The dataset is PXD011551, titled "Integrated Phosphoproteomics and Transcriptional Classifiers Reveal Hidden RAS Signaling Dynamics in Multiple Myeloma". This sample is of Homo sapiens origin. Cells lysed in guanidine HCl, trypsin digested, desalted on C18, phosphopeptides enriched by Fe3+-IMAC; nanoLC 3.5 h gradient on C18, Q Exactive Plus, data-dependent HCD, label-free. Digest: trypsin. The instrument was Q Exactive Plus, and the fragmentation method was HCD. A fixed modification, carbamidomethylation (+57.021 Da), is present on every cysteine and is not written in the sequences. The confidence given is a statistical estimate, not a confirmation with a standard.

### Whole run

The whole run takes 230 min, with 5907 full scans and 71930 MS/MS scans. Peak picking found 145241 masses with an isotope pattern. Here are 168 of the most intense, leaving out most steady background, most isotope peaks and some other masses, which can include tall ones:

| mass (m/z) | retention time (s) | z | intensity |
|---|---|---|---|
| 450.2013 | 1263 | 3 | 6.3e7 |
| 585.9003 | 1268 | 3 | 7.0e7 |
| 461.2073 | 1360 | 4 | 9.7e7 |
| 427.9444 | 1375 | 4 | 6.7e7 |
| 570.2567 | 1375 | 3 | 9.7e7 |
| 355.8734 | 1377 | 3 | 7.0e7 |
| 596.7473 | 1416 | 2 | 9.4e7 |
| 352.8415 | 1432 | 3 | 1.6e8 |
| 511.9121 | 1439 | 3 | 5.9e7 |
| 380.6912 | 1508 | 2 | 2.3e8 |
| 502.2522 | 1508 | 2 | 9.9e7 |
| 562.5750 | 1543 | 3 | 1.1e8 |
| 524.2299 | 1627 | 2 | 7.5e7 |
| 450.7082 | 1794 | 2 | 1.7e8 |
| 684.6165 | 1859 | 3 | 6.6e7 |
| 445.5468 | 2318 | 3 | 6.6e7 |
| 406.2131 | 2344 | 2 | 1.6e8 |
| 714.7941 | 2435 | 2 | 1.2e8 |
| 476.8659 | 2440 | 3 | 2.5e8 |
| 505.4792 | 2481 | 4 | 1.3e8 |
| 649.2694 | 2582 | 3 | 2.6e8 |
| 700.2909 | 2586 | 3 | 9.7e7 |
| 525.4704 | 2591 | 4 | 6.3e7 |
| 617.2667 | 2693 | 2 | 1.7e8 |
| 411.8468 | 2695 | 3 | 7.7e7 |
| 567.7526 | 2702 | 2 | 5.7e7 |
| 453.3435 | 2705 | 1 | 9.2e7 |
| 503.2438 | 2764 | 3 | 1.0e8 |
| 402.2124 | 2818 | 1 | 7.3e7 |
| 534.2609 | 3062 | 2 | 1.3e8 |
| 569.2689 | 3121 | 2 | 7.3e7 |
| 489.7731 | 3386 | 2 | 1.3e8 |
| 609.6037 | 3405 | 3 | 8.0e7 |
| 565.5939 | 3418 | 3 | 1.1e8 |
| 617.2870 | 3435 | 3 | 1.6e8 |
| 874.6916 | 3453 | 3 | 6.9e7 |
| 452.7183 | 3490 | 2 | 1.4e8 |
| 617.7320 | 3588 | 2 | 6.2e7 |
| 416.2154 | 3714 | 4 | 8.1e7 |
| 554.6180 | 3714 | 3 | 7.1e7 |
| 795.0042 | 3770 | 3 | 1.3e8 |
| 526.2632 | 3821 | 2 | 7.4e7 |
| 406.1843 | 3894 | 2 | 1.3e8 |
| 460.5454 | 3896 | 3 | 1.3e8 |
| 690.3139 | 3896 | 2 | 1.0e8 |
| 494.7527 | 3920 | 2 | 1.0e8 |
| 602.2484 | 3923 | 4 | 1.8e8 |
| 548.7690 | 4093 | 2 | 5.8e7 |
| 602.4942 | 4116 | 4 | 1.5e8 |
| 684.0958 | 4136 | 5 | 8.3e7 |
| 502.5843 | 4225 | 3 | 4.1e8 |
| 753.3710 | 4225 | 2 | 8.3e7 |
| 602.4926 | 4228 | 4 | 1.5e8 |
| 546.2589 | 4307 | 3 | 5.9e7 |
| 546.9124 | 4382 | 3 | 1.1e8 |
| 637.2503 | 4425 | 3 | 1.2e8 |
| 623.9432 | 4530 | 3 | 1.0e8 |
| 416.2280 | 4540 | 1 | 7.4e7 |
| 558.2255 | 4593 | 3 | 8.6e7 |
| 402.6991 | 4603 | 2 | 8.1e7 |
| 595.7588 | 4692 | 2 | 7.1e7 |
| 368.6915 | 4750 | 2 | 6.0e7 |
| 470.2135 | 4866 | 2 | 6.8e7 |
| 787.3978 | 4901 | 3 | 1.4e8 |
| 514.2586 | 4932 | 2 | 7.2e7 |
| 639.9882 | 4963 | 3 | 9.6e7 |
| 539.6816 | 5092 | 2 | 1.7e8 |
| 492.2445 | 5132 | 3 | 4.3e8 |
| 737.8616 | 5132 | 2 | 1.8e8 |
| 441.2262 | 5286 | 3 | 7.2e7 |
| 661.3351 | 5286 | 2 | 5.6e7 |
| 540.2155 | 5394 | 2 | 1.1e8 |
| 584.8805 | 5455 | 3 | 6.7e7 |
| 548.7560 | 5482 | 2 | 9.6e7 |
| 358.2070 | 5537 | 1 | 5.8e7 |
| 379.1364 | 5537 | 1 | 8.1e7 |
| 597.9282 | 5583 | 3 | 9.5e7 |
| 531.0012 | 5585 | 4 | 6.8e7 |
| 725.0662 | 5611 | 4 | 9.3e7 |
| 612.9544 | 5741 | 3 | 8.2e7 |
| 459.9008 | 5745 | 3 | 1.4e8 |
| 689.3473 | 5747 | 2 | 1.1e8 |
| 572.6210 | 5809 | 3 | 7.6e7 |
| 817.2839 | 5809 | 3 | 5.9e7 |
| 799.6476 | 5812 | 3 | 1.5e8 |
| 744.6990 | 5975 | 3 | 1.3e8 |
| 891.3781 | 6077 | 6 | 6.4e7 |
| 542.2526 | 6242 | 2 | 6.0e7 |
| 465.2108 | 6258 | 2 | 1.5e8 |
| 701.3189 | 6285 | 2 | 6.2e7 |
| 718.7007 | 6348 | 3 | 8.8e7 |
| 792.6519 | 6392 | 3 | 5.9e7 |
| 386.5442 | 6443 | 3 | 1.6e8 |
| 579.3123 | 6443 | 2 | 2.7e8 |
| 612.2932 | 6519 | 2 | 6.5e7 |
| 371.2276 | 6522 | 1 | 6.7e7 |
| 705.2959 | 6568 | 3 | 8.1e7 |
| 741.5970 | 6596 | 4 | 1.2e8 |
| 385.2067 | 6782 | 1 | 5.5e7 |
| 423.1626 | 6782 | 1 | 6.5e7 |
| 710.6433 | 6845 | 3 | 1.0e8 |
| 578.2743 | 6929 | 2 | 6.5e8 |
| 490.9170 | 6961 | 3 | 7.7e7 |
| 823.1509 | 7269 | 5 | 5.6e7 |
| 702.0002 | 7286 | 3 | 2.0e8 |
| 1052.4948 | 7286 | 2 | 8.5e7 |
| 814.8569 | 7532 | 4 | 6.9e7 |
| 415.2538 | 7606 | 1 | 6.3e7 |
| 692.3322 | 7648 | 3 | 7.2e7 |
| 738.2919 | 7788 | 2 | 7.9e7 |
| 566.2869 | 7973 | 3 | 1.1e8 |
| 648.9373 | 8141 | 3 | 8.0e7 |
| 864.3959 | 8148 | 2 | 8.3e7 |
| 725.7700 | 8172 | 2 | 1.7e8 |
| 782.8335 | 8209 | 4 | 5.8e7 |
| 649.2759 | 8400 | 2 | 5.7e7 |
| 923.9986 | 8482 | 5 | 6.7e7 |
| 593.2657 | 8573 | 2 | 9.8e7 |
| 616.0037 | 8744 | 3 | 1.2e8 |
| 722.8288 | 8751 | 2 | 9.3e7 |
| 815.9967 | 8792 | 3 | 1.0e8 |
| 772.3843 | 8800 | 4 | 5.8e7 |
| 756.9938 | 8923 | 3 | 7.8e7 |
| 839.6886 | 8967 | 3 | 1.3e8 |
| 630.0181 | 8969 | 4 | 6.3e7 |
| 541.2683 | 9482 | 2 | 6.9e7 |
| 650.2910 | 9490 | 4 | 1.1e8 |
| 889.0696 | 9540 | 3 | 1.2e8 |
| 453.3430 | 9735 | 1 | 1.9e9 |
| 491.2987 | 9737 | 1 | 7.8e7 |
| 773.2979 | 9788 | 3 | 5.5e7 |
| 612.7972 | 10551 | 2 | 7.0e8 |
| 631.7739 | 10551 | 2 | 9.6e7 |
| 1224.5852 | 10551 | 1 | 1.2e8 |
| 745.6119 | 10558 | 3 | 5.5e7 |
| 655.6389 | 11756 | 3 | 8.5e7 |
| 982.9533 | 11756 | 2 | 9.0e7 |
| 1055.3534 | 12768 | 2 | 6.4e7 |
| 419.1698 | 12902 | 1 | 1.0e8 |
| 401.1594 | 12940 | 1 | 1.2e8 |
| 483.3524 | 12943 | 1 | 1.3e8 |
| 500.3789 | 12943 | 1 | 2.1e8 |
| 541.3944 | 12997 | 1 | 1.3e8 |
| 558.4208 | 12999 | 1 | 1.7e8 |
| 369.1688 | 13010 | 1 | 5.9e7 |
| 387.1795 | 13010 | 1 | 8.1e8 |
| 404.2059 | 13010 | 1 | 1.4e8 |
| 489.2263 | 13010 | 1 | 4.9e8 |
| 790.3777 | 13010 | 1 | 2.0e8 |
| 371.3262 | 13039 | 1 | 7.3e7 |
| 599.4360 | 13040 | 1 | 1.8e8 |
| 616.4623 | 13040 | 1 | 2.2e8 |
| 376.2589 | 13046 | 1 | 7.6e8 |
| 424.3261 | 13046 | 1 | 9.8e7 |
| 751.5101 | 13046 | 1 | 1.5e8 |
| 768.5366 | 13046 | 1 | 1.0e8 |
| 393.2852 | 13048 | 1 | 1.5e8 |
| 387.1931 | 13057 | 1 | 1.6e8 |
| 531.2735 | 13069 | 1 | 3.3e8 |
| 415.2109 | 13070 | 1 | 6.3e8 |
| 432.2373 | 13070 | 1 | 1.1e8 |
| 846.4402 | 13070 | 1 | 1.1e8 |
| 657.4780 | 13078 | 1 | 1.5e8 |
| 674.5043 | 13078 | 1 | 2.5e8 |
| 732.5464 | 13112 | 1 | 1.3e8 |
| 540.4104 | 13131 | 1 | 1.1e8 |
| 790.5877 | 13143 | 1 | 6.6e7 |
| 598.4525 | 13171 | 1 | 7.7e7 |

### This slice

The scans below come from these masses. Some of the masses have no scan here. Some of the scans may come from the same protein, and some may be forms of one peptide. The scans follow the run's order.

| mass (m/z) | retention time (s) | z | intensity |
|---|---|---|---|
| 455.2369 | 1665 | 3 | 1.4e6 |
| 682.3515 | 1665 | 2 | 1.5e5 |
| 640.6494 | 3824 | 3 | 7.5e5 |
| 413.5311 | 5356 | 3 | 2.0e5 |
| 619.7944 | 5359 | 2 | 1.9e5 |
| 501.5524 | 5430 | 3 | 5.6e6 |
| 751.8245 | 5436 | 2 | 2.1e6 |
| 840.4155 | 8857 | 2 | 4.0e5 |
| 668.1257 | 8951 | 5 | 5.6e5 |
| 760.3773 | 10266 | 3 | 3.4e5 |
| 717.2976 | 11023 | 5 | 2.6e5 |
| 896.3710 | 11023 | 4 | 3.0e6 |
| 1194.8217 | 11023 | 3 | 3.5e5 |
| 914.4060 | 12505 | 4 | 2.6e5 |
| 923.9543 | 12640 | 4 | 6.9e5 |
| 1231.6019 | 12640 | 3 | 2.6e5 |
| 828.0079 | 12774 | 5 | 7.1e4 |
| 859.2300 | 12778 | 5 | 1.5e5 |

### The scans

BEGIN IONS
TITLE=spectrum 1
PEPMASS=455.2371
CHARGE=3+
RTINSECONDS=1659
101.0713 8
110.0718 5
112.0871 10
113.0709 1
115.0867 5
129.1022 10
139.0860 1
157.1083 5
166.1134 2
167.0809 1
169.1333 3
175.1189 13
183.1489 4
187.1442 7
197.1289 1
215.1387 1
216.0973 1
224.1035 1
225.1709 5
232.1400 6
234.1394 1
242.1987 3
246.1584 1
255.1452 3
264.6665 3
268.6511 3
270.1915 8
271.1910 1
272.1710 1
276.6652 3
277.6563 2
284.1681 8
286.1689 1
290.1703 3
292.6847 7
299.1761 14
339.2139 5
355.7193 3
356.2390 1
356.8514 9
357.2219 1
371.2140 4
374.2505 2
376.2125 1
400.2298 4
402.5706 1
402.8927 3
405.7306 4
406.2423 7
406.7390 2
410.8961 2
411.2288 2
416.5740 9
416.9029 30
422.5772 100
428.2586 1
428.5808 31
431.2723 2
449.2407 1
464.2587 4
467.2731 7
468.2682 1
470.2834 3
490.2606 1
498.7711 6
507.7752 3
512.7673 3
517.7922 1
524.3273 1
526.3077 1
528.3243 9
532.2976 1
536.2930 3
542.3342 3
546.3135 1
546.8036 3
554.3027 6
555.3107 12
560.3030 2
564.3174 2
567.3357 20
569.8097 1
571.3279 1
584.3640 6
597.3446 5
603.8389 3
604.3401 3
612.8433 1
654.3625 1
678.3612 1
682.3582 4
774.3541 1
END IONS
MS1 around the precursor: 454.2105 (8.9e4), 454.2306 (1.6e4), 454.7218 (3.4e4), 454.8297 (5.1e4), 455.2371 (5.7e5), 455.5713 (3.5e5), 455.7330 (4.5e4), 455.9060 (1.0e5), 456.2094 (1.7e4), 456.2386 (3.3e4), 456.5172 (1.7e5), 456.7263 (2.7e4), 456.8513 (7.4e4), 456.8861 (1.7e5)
Peak labels: imm Q at 101.0713; imm R-NH3 at 112.0871; y_1-H2O at 157.1083; int PV-CO at 169.1333; y_1 at 175.1189; int PV at 197.1289; int QS at 216.0973; y_2 at 232.1400; b_4-H3PO4^2 at 234.1394; a_2 at 242.1987; b_2 at 270.1915; b_5-H3PO4^2 at 277.6563; y_5-NH3^2 at 284.1681; y_5^2 at 292.6847; b_3-H3PO4 at 339.2139; y_3-NH3 at 371.2140; y_7^2 at 400.2298; prec-H3PO4^3 at 422.5772; y_8^2 at 464.2587; b_4-H3PO4 at 467.2731; y_4-NH3 at 470.2834; y_9-H3PO4^2 at 498.7711; b_9-H3PO4^2 at 517.7922; b_5-H3PO4 at 554.3027; y_10-H3PO4^2 at 555.3107; y_5-NH3 at 567.3357; y_5 at 584.3640; b_6-H3PO4 at 682.3582
Best hit: RIS[+79.9663]QSQPVRGR
Estimated confidence: confident
Next best: none

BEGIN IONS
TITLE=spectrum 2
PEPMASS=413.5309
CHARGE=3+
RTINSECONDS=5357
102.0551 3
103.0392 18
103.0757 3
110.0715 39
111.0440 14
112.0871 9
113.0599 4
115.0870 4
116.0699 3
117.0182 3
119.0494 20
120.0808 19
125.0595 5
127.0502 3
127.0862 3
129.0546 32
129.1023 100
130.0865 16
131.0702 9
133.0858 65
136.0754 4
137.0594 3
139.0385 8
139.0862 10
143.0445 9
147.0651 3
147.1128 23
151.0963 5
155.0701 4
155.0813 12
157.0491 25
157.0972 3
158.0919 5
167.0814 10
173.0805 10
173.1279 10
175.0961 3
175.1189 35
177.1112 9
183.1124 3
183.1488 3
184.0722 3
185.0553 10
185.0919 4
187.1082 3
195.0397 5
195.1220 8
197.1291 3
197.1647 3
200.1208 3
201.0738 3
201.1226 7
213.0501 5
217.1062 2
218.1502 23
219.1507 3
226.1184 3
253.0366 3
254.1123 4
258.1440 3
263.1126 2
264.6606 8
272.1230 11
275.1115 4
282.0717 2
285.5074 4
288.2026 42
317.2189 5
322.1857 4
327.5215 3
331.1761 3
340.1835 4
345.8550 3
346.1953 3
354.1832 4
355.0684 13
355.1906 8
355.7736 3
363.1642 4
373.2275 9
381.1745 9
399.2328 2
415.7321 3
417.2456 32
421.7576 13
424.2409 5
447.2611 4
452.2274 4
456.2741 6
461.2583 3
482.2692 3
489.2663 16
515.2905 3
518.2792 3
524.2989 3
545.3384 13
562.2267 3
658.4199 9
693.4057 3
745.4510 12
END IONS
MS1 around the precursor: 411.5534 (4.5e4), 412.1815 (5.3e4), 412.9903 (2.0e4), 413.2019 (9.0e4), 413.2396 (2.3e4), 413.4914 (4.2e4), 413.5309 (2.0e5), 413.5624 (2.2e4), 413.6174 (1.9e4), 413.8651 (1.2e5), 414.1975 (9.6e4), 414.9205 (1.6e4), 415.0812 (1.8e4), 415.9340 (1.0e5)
Peak labels: imm E at 102.0551; imm R-NH3 at 112.0871; y_1-NH3 at 158.0919; y_1 at 175.1189; y_3-H2O^2 at 200.1208; b_2-NH3 at 213.0501; y_4-NH3^2 at 264.6606; y_2 at 288.2026; y_6^2 at 373.2275; y_3-H2O at 399.2328; y_3 at 417.2456; y_7^2 at 421.7576; y_8-H3PO4^2 at 456.2741; y_4 at 545.3384; y_5 at 658.4199; y_6 at 745.4510
Best hit: DNS[+79.9663]PSLKEIR
Estimated confidence: confident
Next best: none

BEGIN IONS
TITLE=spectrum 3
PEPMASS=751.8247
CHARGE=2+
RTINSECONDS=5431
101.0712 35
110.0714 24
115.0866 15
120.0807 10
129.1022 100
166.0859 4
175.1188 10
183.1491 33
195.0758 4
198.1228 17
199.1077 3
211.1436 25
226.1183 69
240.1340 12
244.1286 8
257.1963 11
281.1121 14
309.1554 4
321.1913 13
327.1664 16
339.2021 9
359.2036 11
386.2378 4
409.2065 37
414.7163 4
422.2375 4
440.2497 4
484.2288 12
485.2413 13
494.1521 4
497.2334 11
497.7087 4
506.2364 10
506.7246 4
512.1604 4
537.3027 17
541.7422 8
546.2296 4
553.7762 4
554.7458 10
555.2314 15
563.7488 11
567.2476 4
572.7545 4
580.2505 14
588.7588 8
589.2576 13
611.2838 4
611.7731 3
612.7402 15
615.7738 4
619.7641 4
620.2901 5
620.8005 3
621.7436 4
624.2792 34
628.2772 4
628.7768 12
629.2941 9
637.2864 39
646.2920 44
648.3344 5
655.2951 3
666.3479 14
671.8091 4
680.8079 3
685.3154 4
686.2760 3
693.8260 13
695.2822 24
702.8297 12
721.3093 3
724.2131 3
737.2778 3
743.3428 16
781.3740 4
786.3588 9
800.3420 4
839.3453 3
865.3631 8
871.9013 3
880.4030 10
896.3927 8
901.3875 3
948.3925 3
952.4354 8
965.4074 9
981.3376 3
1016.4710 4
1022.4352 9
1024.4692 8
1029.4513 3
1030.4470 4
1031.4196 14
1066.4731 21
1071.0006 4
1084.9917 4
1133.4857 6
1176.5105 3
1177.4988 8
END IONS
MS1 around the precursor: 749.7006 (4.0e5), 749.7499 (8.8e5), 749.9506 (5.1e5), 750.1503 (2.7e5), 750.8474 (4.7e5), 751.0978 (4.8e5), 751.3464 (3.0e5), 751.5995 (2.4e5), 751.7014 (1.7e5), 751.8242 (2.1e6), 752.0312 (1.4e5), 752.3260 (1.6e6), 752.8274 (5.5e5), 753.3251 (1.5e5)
Peak labels: imm Q at 101.0712; imm F at 120.0807; y_1 at 166.0859; a_2 at 183.1491; b_2 at 211.1436; y_2 at 281.1121; int PQT-H2O at 309.1554; b_3-H2O at 321.1913; int PQT at 327.1664; b_3 at 339.2021; int EKK at 386.2378; y_3 at 409.2065; b_4-H2O at 422.2375; b_4 at 440.2497; y_4 at 537.3027; b_10^2 at 611.7731; b_11-H3PO4^2 at 620.2901; y_11-H3PO4^2 at 646.2920; y_5-H2O at 648.3344; y_5 at 666.3479; y_11-H2O^2 at 686.2760; y_11^2 at 695.2822; prec-H3PO4^2 at 702.8297; int PQTS[+79.9663]DD at 724.2131; y_6 at 781.3740; y_7 at 896.3927; y_8-H3PO4 at 965.4074; y_9-H3PO4 at 1066.4731
Best hit: LPQTS[+79.9663]DDEKKDF
Estimated confidence: probable
Next best: none

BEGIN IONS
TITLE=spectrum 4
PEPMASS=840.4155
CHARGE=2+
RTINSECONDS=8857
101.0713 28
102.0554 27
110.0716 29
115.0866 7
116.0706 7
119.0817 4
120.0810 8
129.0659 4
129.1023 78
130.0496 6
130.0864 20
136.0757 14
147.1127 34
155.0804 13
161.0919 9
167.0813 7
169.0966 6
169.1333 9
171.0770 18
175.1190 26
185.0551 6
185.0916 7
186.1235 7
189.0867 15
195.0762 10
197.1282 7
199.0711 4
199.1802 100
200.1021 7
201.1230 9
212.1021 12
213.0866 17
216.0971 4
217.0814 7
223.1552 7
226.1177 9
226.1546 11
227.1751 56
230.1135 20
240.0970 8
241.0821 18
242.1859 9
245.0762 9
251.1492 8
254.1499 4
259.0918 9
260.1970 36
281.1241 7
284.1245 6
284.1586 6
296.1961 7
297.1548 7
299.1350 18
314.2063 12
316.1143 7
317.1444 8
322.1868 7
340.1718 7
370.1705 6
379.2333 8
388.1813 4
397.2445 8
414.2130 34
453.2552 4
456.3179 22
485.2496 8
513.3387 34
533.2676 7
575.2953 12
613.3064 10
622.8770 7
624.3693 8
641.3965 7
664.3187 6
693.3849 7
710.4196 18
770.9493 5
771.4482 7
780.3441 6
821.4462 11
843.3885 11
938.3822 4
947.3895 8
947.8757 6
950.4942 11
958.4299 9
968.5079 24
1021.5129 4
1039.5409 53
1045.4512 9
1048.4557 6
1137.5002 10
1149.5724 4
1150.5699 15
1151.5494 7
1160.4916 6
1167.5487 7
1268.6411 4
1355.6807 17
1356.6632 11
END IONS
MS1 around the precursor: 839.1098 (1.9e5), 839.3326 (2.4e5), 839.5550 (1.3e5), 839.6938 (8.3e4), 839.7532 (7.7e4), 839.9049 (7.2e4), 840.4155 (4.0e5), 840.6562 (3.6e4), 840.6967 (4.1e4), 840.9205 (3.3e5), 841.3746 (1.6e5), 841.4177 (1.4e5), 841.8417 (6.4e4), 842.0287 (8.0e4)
Peak labels: imm Q at 101.0713; imm E at 102.0554; y_1-H2O at 129.1023; y_1-NH3 at 130.0864; y_1 at 147.1127; a_2 at 199.1802; b_2 at 227.1751; y_2-H2O at 242.1859; int GPV at 254.1499; y_2 at 260.1970; b_3-H2O at 296.1961; int STQ-H2O at 299.1350; b_3 at 314.2063; int STQ at 317.1444; int STQA at 388.1813; b_4-H2O at 397.2445; y_4 at 456.3179; y_5 at 513.3387; y_6-NH3 at 624.3693; y_6 at 641.3965; y_7-H3PO4 at 710.4196; y_9-H3PO4 at 968.5079; y_10-H3PO4 at 1039.5409; y_12-H3PO4 at 1268.6411; y_13-H3PO4 at 1355.6807
Best hit: LLSTQAEES[+79.9663]QGPVLK
Estimated confidence: confident
Next best: none

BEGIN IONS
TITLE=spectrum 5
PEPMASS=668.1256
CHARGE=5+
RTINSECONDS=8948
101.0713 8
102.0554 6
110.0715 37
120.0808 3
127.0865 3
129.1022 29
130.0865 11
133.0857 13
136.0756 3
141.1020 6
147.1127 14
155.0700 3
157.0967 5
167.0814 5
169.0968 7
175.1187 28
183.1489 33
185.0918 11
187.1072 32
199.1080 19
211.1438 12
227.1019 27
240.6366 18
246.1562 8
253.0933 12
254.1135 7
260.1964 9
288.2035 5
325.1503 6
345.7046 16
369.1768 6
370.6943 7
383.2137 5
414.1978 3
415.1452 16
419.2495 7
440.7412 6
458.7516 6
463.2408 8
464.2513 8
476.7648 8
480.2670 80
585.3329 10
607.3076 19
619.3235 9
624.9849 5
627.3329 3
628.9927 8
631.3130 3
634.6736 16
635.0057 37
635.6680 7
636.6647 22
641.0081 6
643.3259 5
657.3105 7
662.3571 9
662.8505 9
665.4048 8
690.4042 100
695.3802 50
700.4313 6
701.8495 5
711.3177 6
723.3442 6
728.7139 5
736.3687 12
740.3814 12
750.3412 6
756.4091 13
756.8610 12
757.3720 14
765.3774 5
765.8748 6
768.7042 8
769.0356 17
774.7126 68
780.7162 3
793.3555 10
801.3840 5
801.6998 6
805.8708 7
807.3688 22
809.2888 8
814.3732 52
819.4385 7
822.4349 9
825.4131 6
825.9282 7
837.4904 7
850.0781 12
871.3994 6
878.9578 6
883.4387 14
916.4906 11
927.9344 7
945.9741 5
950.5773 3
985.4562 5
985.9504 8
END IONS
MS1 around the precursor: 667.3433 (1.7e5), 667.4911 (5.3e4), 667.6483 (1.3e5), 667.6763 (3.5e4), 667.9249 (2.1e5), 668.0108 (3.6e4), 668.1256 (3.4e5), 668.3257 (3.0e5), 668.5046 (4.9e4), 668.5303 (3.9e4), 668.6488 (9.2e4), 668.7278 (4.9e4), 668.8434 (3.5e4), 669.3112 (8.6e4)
Peak labels: imm Q at 101.0713; imm E at 102.0554; imm H at 110.0715; imm F at 120.0808; y_1 at 175.1187; y_4^2 at 240.6366; y_6^2 at 345.7046; y_3 at 383.2137; int PSDD at 415.1452; y_8^2 at 458.7516; y_4-NH3 at 463.2408; b_8-H3PO4^2 at 476.7648; y_4 at 480.2670; b_16^3 at 631.3130; y_12-NH3^2 at 657.3105; y_6 at 690.4042; b_6-H3PO4 at 695.3802; b_12-NH3^2 at 765.8748; b_20^3 at 769.0356; b_6 at 793.3555; b_21^3 at 807.3688; y_7 at 819.4385; y_8 at 916.4906
Best hit: RQLS[+79.9663]IDTRPFRPASEGNPSDDPEPLPAHR via the M+1 peak
Estimated confidence: probable
Next best: none

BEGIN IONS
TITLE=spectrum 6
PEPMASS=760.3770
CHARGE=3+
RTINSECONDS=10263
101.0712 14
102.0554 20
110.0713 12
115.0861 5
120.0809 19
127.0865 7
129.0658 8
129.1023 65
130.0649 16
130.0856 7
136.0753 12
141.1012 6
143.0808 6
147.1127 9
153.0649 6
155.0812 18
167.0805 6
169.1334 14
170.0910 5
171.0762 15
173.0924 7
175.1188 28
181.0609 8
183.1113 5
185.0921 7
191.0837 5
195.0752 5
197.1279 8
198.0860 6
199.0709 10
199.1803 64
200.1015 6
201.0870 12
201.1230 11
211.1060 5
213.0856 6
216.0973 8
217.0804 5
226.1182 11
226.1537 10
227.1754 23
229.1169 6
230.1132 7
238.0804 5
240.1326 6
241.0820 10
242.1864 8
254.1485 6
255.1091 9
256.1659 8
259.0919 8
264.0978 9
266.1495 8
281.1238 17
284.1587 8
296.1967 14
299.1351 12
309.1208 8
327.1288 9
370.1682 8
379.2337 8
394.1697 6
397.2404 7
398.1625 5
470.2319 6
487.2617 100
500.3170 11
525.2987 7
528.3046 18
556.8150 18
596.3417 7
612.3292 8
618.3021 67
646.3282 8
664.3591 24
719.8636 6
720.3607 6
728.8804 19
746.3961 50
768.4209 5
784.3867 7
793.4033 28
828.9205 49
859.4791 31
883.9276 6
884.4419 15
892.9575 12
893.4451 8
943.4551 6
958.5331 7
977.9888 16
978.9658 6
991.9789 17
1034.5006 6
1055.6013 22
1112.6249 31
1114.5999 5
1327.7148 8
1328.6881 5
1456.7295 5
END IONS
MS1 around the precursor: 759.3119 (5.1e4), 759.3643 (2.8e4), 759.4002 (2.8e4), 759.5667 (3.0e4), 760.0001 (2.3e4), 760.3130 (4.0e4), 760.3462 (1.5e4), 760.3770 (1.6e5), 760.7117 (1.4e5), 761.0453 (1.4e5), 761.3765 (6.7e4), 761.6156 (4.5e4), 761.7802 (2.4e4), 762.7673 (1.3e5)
Compared with scan 4, this peptide measures about 599.29 Da heavier. The peaks in common include scan 4's b_2. Shifted by that mass: scan 4's y_1 to 746.3961 (y_6 here), y_2 to 859.4791 (y_7 here), y_4 to 1055.6013 (y_9 here), y_5 to 1112.6249 (y_10 here).
Peak labels: imm Q at 101.0712; imm E at 102.0554; int GP-CO at 127.0865; int GP at 155.0812; int PS-H2O at 167.0805; int PV-CO at 169.1334; int AE-CO at 173.0924; y_1 at 175.1188; int PS at 185.0921; int PV at 197.1279; int SQ-H2O at 198.0860; int ES-H2O at 199.0709; a_2 at 199.1803; int QA at 200.1015; int AE at 201.0870; int SQ at 216.0973; int ES at 217.0804; b_2 at 227.1754; int TQ at 230.1132; int EE-H2O at 241.0820; int LK at 242.1864; int GPV at 254.1485; int EE at 259.0919; b_3-H3PO4 at 296.1967; b_3 at 394.1697; b_4-H3PO4 at 397.2404; y_4-NH3 at 470.2319; y_4 at 487.2617; b_5-H3PO4 at 525.2987; y_9^2 at 528.3046; y_10^2 at 556.8150; b_6-H3PO4 at 596.3417; y_11-NH3^2 at 612.3292; y_5 at 618.3021; y_12^2 at 664.3591; y_13^2 at 728.8804; y_6 at 746.3961; y_14^2 at 793.4033; y_15^2 at 828.9205; y_7 at 859.4791; y_16-NH3^2 at 884.4419; y_16^2 at 892.9575; y_18-H3PO4^2 at 977.9888; y_9 at 1055.6013; y_10 at 1112.6249; y_12 at 1327.7148
Best hit: LLS[+79.9663]TQAEESQGPVLKMPSQR
Estimated confidence: probable
Next best: LLST[+79.9663]QAEESQGPVLKMPSQR, unlikely
The doubt is over which residue is modified.

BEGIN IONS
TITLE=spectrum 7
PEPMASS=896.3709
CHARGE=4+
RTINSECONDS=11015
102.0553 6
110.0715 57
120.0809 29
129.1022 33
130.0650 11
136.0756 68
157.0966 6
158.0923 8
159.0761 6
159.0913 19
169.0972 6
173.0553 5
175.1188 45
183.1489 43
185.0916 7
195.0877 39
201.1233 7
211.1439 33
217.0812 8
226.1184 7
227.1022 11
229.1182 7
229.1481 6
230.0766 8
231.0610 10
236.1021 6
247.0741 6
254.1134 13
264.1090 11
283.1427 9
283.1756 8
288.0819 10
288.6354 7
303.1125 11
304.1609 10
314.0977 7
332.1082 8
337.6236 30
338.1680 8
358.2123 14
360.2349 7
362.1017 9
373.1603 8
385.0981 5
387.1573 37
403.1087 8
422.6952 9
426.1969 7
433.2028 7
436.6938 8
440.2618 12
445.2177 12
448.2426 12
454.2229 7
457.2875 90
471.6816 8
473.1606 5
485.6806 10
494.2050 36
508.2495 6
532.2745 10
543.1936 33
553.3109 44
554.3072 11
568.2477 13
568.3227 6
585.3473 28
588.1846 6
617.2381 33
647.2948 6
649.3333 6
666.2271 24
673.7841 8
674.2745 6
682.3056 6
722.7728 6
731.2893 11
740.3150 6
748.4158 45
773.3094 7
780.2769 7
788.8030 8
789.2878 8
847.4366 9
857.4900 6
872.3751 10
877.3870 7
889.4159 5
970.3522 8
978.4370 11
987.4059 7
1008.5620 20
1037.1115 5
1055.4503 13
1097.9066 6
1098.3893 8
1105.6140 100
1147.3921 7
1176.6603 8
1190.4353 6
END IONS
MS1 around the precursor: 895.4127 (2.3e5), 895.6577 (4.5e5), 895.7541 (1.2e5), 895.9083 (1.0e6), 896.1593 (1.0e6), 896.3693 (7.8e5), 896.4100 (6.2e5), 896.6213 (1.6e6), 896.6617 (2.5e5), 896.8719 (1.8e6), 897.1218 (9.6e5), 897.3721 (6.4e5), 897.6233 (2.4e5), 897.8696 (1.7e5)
Peak labels: imm H at 110.0715; imm F at 120.0809; imm Y at 136.0756; y_1-NH3 at 158.0923; int AP at 169.0972; int DG at 173.0553; y_1 at 175.1188; int PL-CO at 183.1489; b_2 at 195.0877; int DL-CO at 201.1233; int PL at 211.1439; int DT at 217.0812; int QP at 226.1184; int DL at 229.1182; y_4^2 at 229.1481; int DN at 230.0766; int DD at 231.0610; int DM at 247.0741; b_3-H3PO4 at 264.1090; int PGK at 283.1756; int DDG at 288.0819; b_5^2 at 303.1125; int DDT-H2O at 314.0977; int DDT at 332.1082; b_6-H3PO4^2 at 337.6236; int PLF at 358.2123; y_3 at 360.2349; int DMD at 362.1017; b_7-H3PO4^2 at 387.1573; int DDGD at 403.1087; b_8-H3PO4^2 at 436.6938; y_4-NH3 at 440.2618; y_7^2 at 448.2426; y_4 at 457.2875; b_8^2 at 485.6806; b_9-H3PO4^2 at 494.2050; b_9^2 at 543.1936; y_9^2 at 553.3109; y_5-NH3 at 568.3227; y_5 at 585.3473; b_11-H3PO4^2 at 617.2381; int PLFYQ at 649.3333; b_11^2 at 666.2271; b_12-H3PO4^2 at 673.7841; b_12^2 at 722.7728; b_13-H3PO4^2 at 731.2893; y_6 at 748.4158; b_7-H3PO4 at 773.3094; b_13^2 at 780.2769; b_14-H3PO4^2 at 788.8030; b_8-H3PO4 at 872.3751; b_8 at 970.3522; b_9-H3PO4 at 987.4059; y_8 at 1008.5620; y_9 at 1105.6140; y_10 at 1176.6603; b_22-H3PO4^2 at 1190.4353
Best hit: HGS[+79.9663]SRS[+79.9663]VVDMDLDDTDDGDDNAPLFYQPGKR
Estimated confidence: possible
Next best: HGSS[+79.9663]RS[+79.9663]VVDMDLDDTDDGDDNAPLFYQPGKR, possible; HGS[+79.9663]S[+79.9663]RSVVDMDLDDTDDGDDNAPLFYQPGKR, unlikely
The doubt is over which residue is modified.

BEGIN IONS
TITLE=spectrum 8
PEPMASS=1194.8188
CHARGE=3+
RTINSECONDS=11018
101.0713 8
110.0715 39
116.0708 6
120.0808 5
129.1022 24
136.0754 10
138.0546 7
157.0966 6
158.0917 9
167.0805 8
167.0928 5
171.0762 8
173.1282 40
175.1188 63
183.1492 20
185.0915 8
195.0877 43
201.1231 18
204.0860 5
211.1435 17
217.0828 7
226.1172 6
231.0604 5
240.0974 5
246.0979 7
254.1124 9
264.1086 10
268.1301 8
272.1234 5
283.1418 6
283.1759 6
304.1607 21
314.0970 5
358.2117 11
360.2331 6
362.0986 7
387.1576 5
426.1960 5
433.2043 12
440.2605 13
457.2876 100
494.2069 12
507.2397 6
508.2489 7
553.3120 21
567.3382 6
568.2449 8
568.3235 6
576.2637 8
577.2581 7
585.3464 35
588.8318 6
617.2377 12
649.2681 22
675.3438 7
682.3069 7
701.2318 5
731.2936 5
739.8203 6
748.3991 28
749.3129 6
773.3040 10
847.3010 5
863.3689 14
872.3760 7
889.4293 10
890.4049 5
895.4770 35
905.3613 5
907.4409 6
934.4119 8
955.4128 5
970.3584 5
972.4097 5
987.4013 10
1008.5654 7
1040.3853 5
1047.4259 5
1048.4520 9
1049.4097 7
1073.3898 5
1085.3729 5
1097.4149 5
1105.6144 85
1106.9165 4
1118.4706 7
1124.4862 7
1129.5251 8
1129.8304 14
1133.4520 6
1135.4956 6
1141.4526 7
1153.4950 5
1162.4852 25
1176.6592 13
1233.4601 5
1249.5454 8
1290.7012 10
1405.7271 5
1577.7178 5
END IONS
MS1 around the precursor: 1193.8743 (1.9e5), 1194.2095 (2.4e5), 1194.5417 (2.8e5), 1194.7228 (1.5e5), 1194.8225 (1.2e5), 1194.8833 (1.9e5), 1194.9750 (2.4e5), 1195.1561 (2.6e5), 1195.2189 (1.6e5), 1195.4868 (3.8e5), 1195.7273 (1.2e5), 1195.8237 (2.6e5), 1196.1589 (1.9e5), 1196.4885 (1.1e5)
Peak labels: imm Q at 101.0713; imm H at 110.0715; imm F at 120.0808; imm Y at 136.0754; y_1-NH3 at 158.0917; a_2 at 167.0928; y_1 at 175.1188; int PL-CO at 183.1492; b_2 at 195.0877; int PL at 211.1435; int DT at 217.0828; int QP at 226.1172; int DD at 231.0604; b_3-H3PO4 at 264.1086; int NAP at 283.1418; int PGK at 283.1759; int PLF at 358.2117; y_3 at 360.2331; int DMD at 362.0986; b_7-H3PO4^2 at 387.1576; y_4-NH3 at 440.2605; y_4 at 457.2876; b_9-H3PO4^2 at 494.2069; b_5-H3PO4 at 507.2397; y_9^2 at 553.3120; y_5-NH3 at 568.3235; y_5 at 585.3464; y_10^2 at 588.8318; b_11-H3PO4^2 at 617.2377; b_13-H3PO4^2 at 731.2936; y_6 at 748.3991; b_7-H3PO4 at 773.3040; b_8-H3PO4 at 872.3760; y_7 at 895.4770; b_8 at 970.3584; b_9-H3PO4 at 987.4013; y_8 at 1008.5654; b_19-H3PO4^2 at 1040.3853; b_9 at 1085.3729; y_9 at 1105.6144; y_10 at 1176.6592; b_11-H3PO4 at 1233.4601; y_22^2 at 1249.5454; y_11 at 1290.7012; y_12 at 1405.7271
Best hit: HGS[+79.9663]SRS[+79.9663]VVDMDLDDTDDGDDNAPLFYQPGKR
Estimated confidence: possible
Next best: HGSS[+79.9663]RS[+79.9663]VVDMDLDDTDDGDDNAPLFYQPGKR, possible; HGS[+79.9663]S[+79.9663]RSVVDMDLDDTDDGDDNAPLFYQPGKR, unlikely
The doubt is over which residue is modified.

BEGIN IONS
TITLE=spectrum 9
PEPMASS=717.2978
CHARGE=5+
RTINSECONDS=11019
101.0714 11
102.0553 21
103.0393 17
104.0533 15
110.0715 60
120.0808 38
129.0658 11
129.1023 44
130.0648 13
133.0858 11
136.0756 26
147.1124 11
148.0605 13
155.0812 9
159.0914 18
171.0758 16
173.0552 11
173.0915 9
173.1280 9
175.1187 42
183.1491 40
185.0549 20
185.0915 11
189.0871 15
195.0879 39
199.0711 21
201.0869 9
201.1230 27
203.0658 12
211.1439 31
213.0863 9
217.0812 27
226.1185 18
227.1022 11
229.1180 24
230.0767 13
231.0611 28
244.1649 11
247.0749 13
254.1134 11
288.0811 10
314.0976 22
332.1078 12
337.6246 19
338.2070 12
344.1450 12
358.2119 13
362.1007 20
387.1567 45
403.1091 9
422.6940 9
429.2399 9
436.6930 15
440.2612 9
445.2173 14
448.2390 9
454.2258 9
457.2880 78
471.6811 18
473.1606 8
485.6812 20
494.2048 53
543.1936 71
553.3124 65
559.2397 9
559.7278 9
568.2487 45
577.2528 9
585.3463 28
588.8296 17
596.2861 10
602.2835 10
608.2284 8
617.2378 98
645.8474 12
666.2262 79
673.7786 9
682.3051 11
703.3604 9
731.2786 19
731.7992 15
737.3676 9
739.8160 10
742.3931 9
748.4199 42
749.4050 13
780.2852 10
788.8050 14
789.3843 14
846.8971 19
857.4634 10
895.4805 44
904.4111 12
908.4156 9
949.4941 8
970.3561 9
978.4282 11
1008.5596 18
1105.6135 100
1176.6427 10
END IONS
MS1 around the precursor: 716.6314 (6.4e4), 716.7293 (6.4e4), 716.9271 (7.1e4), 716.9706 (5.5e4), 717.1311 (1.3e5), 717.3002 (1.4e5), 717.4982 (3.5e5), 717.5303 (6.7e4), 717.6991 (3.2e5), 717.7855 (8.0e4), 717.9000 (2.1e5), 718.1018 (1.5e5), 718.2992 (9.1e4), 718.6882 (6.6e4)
Peak labels: imm Q at 101.0714; imm M at 104.0533; imm H at 110.0715; imm F at 120.0808; imm Y at 136.0756; int PG at 155.0812; int DG at 173.0552; y_1 at 175.1187; int PL-CO at 183.1491; int DT-CO at 189.0871; b_2 at 195.0879; int DT-H2O at 199.0711; int DL-CO at 201.1230; int DD-CO at 203.0658; int PL at 211.1439; int DT at 217.0812; int QP at 226.1185; int DL at 229.1180; int DN at 230.0767; int DD at 231.0611; int DM at 247.0749; int DDG at 288.0811; int DDT-H2O at 314.0976; int DDT at 332.1078; b_6-H3PO4^2 at 337.6246; int DLD at 344.1450; int PLF at 358.2119; int DMD at 362.1007; b_7-H3PO4^2 at 387.1567; int DDGD at 403.1091; b_8-H3PO4^2 at 436.6930; y_4-NH3 at 440.2612; y_7^2 at 448.2390; y_4 at 457.2880; b_8^2 at 485.6812; b_9-H3PO4^2 at 494.2048; b_9^2 at 543.1936; y_9^2 at 553.3124; b_10-H3PO4^2 at 559.7278; y_5 at 585.3463; y_10^2 at 588.8296; b_11-H3PO4^2 at 617.2378; y_11^2 at 645.8474; b_11^2 at 666.2262; b_12-H3PO4^2 at 673.7786; y_12^2 at 703.3604; y_6 at 748.4199; b_13^2 at 780.2852; b_14-H3PO4^2 at 788.8050; y_14^2 at 789.3843; y_15^2 at 846.8971; y_7 at 895.4805; y_16^2 at 904.4111; b_8 at 970.3561; y_8 at 1008.5596; y_9 at 1105.6135; y_10 at 1176.6427
Best hit: HGSS[+79.9663]RS[+79.9663]VVDMDLDDTDDGDDNAPLFYQPGKR
Estimated confidence: possible
Next best: HGS[+79.9663]SRS[+79.9663]VVDMDLDDTDDGDDNAPLFYQPGKR, possible; HGS[+79.9663]S[+79.9663]RSVVDMDLDDTDDGDDNAPLFYQPGKR, unlikely
The doubt is over which residue is modified.

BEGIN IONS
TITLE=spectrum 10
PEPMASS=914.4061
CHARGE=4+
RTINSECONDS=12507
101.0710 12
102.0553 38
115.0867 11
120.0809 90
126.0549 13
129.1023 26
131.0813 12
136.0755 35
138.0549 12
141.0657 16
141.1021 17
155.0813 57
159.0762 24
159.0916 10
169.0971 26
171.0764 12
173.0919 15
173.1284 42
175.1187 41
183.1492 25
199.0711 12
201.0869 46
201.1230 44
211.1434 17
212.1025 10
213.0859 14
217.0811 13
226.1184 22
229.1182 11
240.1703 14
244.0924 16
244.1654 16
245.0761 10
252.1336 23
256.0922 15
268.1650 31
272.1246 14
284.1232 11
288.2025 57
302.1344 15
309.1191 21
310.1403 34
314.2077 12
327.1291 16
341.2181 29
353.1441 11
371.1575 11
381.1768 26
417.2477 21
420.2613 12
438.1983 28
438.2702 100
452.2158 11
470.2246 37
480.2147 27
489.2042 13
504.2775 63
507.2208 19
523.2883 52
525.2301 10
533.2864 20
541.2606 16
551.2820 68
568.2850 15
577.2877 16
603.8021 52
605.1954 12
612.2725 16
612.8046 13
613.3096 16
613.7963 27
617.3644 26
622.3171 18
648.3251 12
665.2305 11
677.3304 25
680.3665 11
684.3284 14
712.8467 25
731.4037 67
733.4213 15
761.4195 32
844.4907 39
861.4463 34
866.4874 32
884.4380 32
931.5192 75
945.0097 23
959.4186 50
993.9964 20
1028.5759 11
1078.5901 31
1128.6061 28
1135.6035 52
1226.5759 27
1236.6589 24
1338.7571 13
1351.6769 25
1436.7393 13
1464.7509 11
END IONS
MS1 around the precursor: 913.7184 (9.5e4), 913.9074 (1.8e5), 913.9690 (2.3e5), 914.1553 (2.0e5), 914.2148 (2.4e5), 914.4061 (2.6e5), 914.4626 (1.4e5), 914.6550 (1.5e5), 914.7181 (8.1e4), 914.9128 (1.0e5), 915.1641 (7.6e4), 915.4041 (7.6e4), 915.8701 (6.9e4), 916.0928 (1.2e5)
Peak labels: a_1 at 102.0553; imm F at 120.0809; a_2 at 159.0762; y_1 at 175.1187; int AET-H2O at 284.1232; y_2 at 288.2025; int AET at 302.1344; b_4-H3PO4 at 327.1291; int LNL at 341.2181; y_3 at 417.2477; y_4 at 504.2775; b_6-H3PO4 at 525.2301; b_6-H2O at 605.1954; y_5 at 617.3644; y_6 at 731.4037; y_7 at 844.4907; y_8 at 931.5192; y_9 at 1078.5901; y_10 at 1135.6035; y_11 at 1236.6589; y_12 at 1351.6769; y_13 at 1464.7509
Best hit: EGAS[+79.9663]PTSSSNEDSAANGSAETSALDTGFSLNLSELR via the M+2 peak
Estimated confidence: likely
Next best: none

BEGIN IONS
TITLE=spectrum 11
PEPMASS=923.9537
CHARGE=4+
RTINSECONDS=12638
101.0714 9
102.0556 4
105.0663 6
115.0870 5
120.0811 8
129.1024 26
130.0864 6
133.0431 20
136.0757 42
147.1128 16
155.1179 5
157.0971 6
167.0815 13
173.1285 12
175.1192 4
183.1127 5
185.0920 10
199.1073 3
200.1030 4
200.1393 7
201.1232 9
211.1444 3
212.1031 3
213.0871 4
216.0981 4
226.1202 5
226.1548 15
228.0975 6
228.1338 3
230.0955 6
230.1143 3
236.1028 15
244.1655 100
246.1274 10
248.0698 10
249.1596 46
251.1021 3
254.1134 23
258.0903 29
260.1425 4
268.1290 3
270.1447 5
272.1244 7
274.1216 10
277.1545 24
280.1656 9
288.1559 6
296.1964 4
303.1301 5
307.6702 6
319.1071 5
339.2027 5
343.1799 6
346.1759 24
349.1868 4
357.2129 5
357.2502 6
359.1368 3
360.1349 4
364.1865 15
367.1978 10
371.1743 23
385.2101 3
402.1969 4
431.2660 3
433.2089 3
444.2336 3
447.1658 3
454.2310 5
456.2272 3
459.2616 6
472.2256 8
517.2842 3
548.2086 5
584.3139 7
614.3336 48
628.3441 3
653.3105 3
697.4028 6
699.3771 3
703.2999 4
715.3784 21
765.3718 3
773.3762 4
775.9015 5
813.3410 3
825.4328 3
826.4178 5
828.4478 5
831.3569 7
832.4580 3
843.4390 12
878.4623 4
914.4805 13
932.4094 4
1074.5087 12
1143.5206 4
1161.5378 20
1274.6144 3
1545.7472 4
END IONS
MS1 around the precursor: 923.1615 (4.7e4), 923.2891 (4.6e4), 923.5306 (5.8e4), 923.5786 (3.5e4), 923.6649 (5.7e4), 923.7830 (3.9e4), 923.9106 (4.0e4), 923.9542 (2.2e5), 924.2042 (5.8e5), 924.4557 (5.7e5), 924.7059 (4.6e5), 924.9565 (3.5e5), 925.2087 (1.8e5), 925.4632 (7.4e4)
Peak labels: imm Q at 101.0714; y_1-H2O at 129.1024; y_1-NH3 at 130.0864; imm C(cam) at 133.0431; imm Y at 136.0757; y_1 at 147.1128; int PS-CO at 157.0971; int PS-H2O at 167.0815; int SI-CO at 173.1285; int SI-H2O at 183.1127; int PS at 185.0920; int TP at 199.1073; int AQ at 200.1030; int QV-CO at 200.1393; int SI at 201.1232; int LP at 211.1444; int QT-H2O at 212.1031; int SQ at 216.0981; y_2-H2O at 226.1548; int QV at 228.1338; int PC-CO at 230.0955; int QT at 230.1143; y_2 at 244.1655; int LC-CO at 246.1274; int SC at 248.0698; a_2 at 249.1596; int YS at 251.1021; int PSS-H2O at 254.1134; int PC at 258.0903; int MK at 260.1425; int SIS-H2O at 270.1447; int PSS at 272.1244; int LC at 274.1216; b_2 at 277.1545; int SIS at 288.1559; int SSQ at 303.1301; y_5^2 at 307.6702; int SCA at 319.1071; b_3-H2O at 346.1759; y_6-H2O^2 at 349.1868; y_3 at 357.2502; int TPC at 359.1368; int CAQ at 360.1349; b_3 at 364.1865; int CLP at 371.1743; int LPSS at 385.2101; int SSQV at 402.1969; int SCAQ at 447.1658; b_4-H2O at 459.2616; int TPCI at 472.2256; y_4 at 517.2842; y_5 at 614.3336; y_6 at 715.3784; y_14^2 at 773.3762; b_15-H3PO4^2 at 775.9015; y_7-H2O at 825.4328; y_7-NH3 at 826.4178; y_7 at 843.4390; b_8 at 878.4623; y_8 at 914.4805; y_9 at 1074.5087; y_10-H2O at 1143.5206; y_10 at 1161.5378; y_11 at 1274.6144; y_14 at 1545.7472
Best hit: LYSISSQVS[+79.9663]SAVMKSLLCLPSSISCAQTPCIPK
Estimated confidence: unlikely
Next best: LYSISSQVSS[+79.9663]AVMKSLLCLPSSISCAQTPCIPK, unlikely; LYSISSQVSSAVMKS[+79.9663]LLCLPSSISCAQTPCIPK, unlikely
The doubt is over which residue is modified.

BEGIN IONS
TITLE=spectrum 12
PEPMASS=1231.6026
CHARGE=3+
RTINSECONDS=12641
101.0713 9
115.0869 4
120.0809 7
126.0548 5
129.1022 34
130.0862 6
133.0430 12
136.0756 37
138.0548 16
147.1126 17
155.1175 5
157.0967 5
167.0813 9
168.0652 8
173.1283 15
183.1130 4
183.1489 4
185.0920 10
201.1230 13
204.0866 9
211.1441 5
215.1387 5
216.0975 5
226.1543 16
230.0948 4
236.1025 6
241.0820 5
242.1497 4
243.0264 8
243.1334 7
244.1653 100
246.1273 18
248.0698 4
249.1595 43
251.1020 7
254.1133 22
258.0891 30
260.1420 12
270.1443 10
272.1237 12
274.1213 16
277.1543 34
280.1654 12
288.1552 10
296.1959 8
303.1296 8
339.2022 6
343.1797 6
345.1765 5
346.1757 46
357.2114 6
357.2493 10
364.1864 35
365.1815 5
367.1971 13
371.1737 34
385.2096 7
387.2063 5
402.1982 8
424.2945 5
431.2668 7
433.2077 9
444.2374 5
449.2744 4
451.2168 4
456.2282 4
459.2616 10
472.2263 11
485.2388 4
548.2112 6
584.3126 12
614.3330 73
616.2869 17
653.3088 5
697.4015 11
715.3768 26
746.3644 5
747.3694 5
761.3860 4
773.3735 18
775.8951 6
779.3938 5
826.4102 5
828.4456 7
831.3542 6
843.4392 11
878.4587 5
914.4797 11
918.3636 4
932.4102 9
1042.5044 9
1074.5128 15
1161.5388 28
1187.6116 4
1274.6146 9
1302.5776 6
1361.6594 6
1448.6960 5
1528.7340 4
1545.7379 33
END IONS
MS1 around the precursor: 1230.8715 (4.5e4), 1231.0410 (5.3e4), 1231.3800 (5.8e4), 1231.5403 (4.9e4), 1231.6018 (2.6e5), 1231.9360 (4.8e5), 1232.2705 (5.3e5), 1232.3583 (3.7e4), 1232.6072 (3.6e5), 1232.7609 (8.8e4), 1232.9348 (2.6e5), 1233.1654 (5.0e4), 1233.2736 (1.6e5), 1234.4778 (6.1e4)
Peak labels: imm Q at 101.0713; y_1-H2O at 129.1022; y_1-NH3 at 130.0862; imm C(cam) at 133.0430; imm Y at 136.0756; y_1 at 147.1126; int PS-CO at 157.0967; int PS-H2O at 167.0813; int SI-CO at 173.1283; int SI-H2O at 183.1130; int LP-CO at 183.1489; int PS at 185.0920; int SI at 201.1230; int LP at 211.1441; int SQ at 216.0975; y_2-H2O at 226.1543; int PC-CO at 230.0948; y_2 at 244.1653; int LC-CO at 246.1273; int SC at 248.0698; a_2 at 249.1595; int YS at 251.1020; int PSS-H2O at 254.1133; int PC at 258.0891; int MK at 260.1420; int SIS-H2O at 270.1443; int PSS at 272.1237; int LC at 274.1213; b_2 at 277.1543; int SIS at 288.1552; int SSQ at 303.1296; b_3-H2O at 346.1757; y_3 at 357.2493; b_3 at 364.1864; int CLP at 371.1737; int LPSS at 385.2096; int LLC at 387.2063; int SSQV at 402.1982; int YSIS at 451.2168; b_4-H2O at 459.2616; y_5 at 614.3330; y_6 at 715.3768; b_7-H2O at 761.3860; y_14^2 at 773.3735; b_15-H3PO4^2 at 775.8951; b_7 at 779.3938; y_7-NH3 at 826.4102; y_7 at 843.4392; b_8 at 878.4587; y_8 at 914.4797; y_9 at 1074.5128; y_10 at 1161.5388; y_11 at 1274.6146; y_12 at 1361.6594; y_13 at 1448.6960; y_14 at 1545.7379
Best hit: LYSISSQVSS[+79.9663]AVMKSLLCLPSSISCAQTPCIPK
Estimated confidence: unlikely
Next best: LYSISSQVS[+79.9663]SAVMKSLLCLPSSISCAQTPCIPK, unlikely; LYSISSQVSSAVMKS[+79.9663]LLCLPSSISCAQTPCIPK, unlikely
The doubt is over which residue is modified.

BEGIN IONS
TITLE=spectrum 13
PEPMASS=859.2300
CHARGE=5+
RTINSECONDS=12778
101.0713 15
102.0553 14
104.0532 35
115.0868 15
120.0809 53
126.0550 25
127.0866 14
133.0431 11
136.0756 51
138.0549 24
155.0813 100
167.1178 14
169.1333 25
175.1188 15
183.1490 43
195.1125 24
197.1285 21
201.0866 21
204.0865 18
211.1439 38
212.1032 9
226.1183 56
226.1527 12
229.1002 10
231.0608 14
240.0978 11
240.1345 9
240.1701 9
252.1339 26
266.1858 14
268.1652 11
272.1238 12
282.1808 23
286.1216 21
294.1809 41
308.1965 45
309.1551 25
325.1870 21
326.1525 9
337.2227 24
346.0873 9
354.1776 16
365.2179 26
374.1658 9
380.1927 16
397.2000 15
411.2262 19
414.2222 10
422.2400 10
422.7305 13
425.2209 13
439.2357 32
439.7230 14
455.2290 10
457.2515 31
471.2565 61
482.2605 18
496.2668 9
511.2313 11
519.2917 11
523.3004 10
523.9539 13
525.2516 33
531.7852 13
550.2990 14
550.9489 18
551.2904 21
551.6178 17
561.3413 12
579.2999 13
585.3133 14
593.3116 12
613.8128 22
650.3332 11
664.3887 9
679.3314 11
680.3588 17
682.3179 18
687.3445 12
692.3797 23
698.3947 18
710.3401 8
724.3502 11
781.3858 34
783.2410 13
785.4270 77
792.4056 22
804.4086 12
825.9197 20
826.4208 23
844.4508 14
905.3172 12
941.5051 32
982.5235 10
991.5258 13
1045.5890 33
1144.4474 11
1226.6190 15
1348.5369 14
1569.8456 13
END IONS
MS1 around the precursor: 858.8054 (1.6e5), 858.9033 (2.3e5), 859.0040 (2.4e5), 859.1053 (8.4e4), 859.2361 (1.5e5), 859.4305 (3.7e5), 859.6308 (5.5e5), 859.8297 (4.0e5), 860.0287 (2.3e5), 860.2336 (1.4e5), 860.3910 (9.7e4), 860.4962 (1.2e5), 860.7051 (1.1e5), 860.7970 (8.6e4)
Peak labels: imm Q at 101.0713; imm E at 102.0553; imm M at 104.0532; imm F at 120.0809; imm C(cam) at 133.0431; y_1 at 175.1188; y_4 at 457.2515; y_9^2 at 523.3004; y_14^3 at 523.9539; y_5 at 585.3133; y_12^2 at 680.3588; y_6 at 698.3947; y_14^2 at 785.4270; b_7 at 905.3172; y_9 at 1045.5890; b_11 at 1348.5369; y_14 at 1569.8456
Best hit: RSDS[+79.9663]MTFLGCIPPNPFEVPLAEAIPLADQPHLLQPNAR
Estimated confidence: unlikely
Next best: RSDSMT[+79.9663]FLGCIPPNPFEVPLAEAIPLADQPHLLQPNAR, unlikely; RS[+79.9663]DSMTFLGCIPPNPFEVPLAEAIPLADQPHLLQPNAR, unlikely
The doubt is over which residue is modified.

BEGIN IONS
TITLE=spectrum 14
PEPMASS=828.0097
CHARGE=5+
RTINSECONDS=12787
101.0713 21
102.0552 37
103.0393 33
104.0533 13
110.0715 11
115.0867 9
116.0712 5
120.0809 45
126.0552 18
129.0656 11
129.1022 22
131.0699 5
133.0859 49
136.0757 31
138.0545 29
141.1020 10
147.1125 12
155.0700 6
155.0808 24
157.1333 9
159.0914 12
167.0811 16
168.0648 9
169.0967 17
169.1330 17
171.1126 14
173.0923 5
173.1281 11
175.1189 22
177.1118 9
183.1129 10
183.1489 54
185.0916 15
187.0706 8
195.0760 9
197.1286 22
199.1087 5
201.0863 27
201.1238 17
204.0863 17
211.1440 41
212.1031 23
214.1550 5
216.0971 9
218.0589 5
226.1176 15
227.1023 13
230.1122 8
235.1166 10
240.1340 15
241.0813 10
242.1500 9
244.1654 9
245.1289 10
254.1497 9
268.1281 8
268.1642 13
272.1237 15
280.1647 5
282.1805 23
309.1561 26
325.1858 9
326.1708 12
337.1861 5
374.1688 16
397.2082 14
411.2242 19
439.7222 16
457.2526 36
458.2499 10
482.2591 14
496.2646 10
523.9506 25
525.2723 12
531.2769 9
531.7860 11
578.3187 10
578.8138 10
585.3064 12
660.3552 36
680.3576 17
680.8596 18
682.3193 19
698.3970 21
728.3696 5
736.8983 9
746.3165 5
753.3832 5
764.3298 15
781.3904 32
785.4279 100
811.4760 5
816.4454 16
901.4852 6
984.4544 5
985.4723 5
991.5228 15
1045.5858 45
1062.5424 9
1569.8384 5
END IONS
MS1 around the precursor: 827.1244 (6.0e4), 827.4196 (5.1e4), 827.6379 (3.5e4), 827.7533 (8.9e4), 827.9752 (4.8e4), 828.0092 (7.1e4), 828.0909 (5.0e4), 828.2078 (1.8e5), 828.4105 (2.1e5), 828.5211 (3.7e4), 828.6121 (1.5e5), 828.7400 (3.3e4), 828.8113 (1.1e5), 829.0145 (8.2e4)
Peak labels: imm Q at 101.0713; imm E at 102.0552; imm M at 104.0533; imm H at 110.0715; imm F at 120.0809; y_1 at 175.1189; int AEA at 272.1237; int PLA at 282.1805; int PPN at 309.1561; int EVP at 326.1708; int PFE at 374.1688; int PLAD at 397.2082; int PLAE at 411.2242; y_4 at 457.2526; int PLAEA at 482.2591; y_14^3 at 523.9506; y_10-NH3^2 at 578.8138; y_5 at 585.3064; y_12^2 at 680.3576; y_12^2+i at 680.8596; int PPNPFE at 682.3193; y_6 at 698.3970; y_13^2 at 736.8983; b_7-H3PO4 at 764.3298; y_14^2 at 785.4279; y_7 at 811.4760; y_9 at 1045.5858; y_14 at 1569.8384
Best hit: S[+79.9663]DSMTFLGCIPPNPFEVPLAEAIPLADQPHLLQPNAR
Estimated confidence: likely
Next best: SDS[+79.9663]MTFLGCIPPNPFEVPLAEAIPLADQPHLLQPNAR, unlikely; SDSMT[+79.9663]FLGCIPPNPFEVPLAEAIPLADQPHLLQPNAR, unlikely
The doubt is over which residue is modified.

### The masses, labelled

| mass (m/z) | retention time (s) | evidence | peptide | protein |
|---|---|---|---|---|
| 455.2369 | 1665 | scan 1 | RIS[+79.9663]QSQPVRGR | UBR5 |
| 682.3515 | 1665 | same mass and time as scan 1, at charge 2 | RIS[+79.9663]QSQPVRGR | UBR5 |
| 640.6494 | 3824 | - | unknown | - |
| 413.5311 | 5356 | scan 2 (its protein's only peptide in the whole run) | DNS[+79.9663]PSLKEIR | CMIP (rests on one peptide) |
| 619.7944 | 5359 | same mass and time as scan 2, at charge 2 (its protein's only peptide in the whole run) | DNS[+79.9663]PSLKEIR | CMIP (rests on one peptide) |
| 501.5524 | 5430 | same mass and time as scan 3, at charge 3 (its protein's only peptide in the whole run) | LPQTS[+79.9663]DDEKKDF | SLIRP (rests on one peptide) |
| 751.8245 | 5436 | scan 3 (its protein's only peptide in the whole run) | LPQTS[+79.9663]DDEKKDF | SLIRP (rests on one peptide) |
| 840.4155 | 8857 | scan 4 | LLSTQAEES[+79.9663]QGPVLK | IL16 |
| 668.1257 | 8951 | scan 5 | RQLS[+79.9663]IDTRPFRPASEGNPSDDPEPLPAHR via the M+1 peak | UBR5 |
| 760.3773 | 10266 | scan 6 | LLS[+79.9663]TQAEESQGPVLKMPSQR (site uncertain) | IL16 |
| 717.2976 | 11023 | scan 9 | HGSS[+79.9663]RS[+79.9663]VVDMDLDDTDDGDDNAPLFYQPGKR (site uncertain) | UBR5 |
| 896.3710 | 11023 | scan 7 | HGS[+79.9663]SRS[+79.9663]VVDMDLDDTDDGDDNAPLFYQPGKR (site uncertain) | UBR5 |
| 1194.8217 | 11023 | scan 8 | HGS[+79.9663]SRS[+79.9663]VVDMDLDDTDDGDDNAPLFYQPGKR (site uncertain) | UBR5 |
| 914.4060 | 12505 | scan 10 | EGAS[+79.9663]PTSSSNEDSAANGSAETSALDTGFSLNLSELR via the M+2 peak (uncertain) | IL16, if the peptide is right |
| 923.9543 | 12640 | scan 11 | LYSISSQVS[+79.9663]SAVMKSLLCLPSSISCAQTPCIPK (site uncertain) | IL16 |
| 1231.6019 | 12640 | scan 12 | LYSISSQVSS[+79.9663]AVMKSLLCLPSSISCAQTPCIPK (site uncertain) | IL16 |
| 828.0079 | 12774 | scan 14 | S[+79.9663]DSMTFLGCIPPNPFEVPLAEAIPLADQPHLLQPNAR (site uncertain) | UBR5 |
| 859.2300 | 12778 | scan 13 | RSDS[+79.9663]MTFLGCIPPNPFEVPLAEAIPLADQPHLLQPNAR (only a guess) | UBR5, if the peptide is right |

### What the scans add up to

- Scans 1, 5, 7, 8, 9 and 14: 4 peptides of E3 ubiquitin-protein ligase UBR5 (UBR5, O95071). These scans cover residues 1547-1557, 2026-2062, 2366-2394 and 2481-2511 of its 2799 residues. Scan 13 may belong here too.
- Scans 4, 6, 11 and 12: 3 peptides of Pro-interleukin-16 (IL16, Q14005). These scans cover residues 944-963 and 987-1019 of its 1332 residues. Scan 10 may belong here too.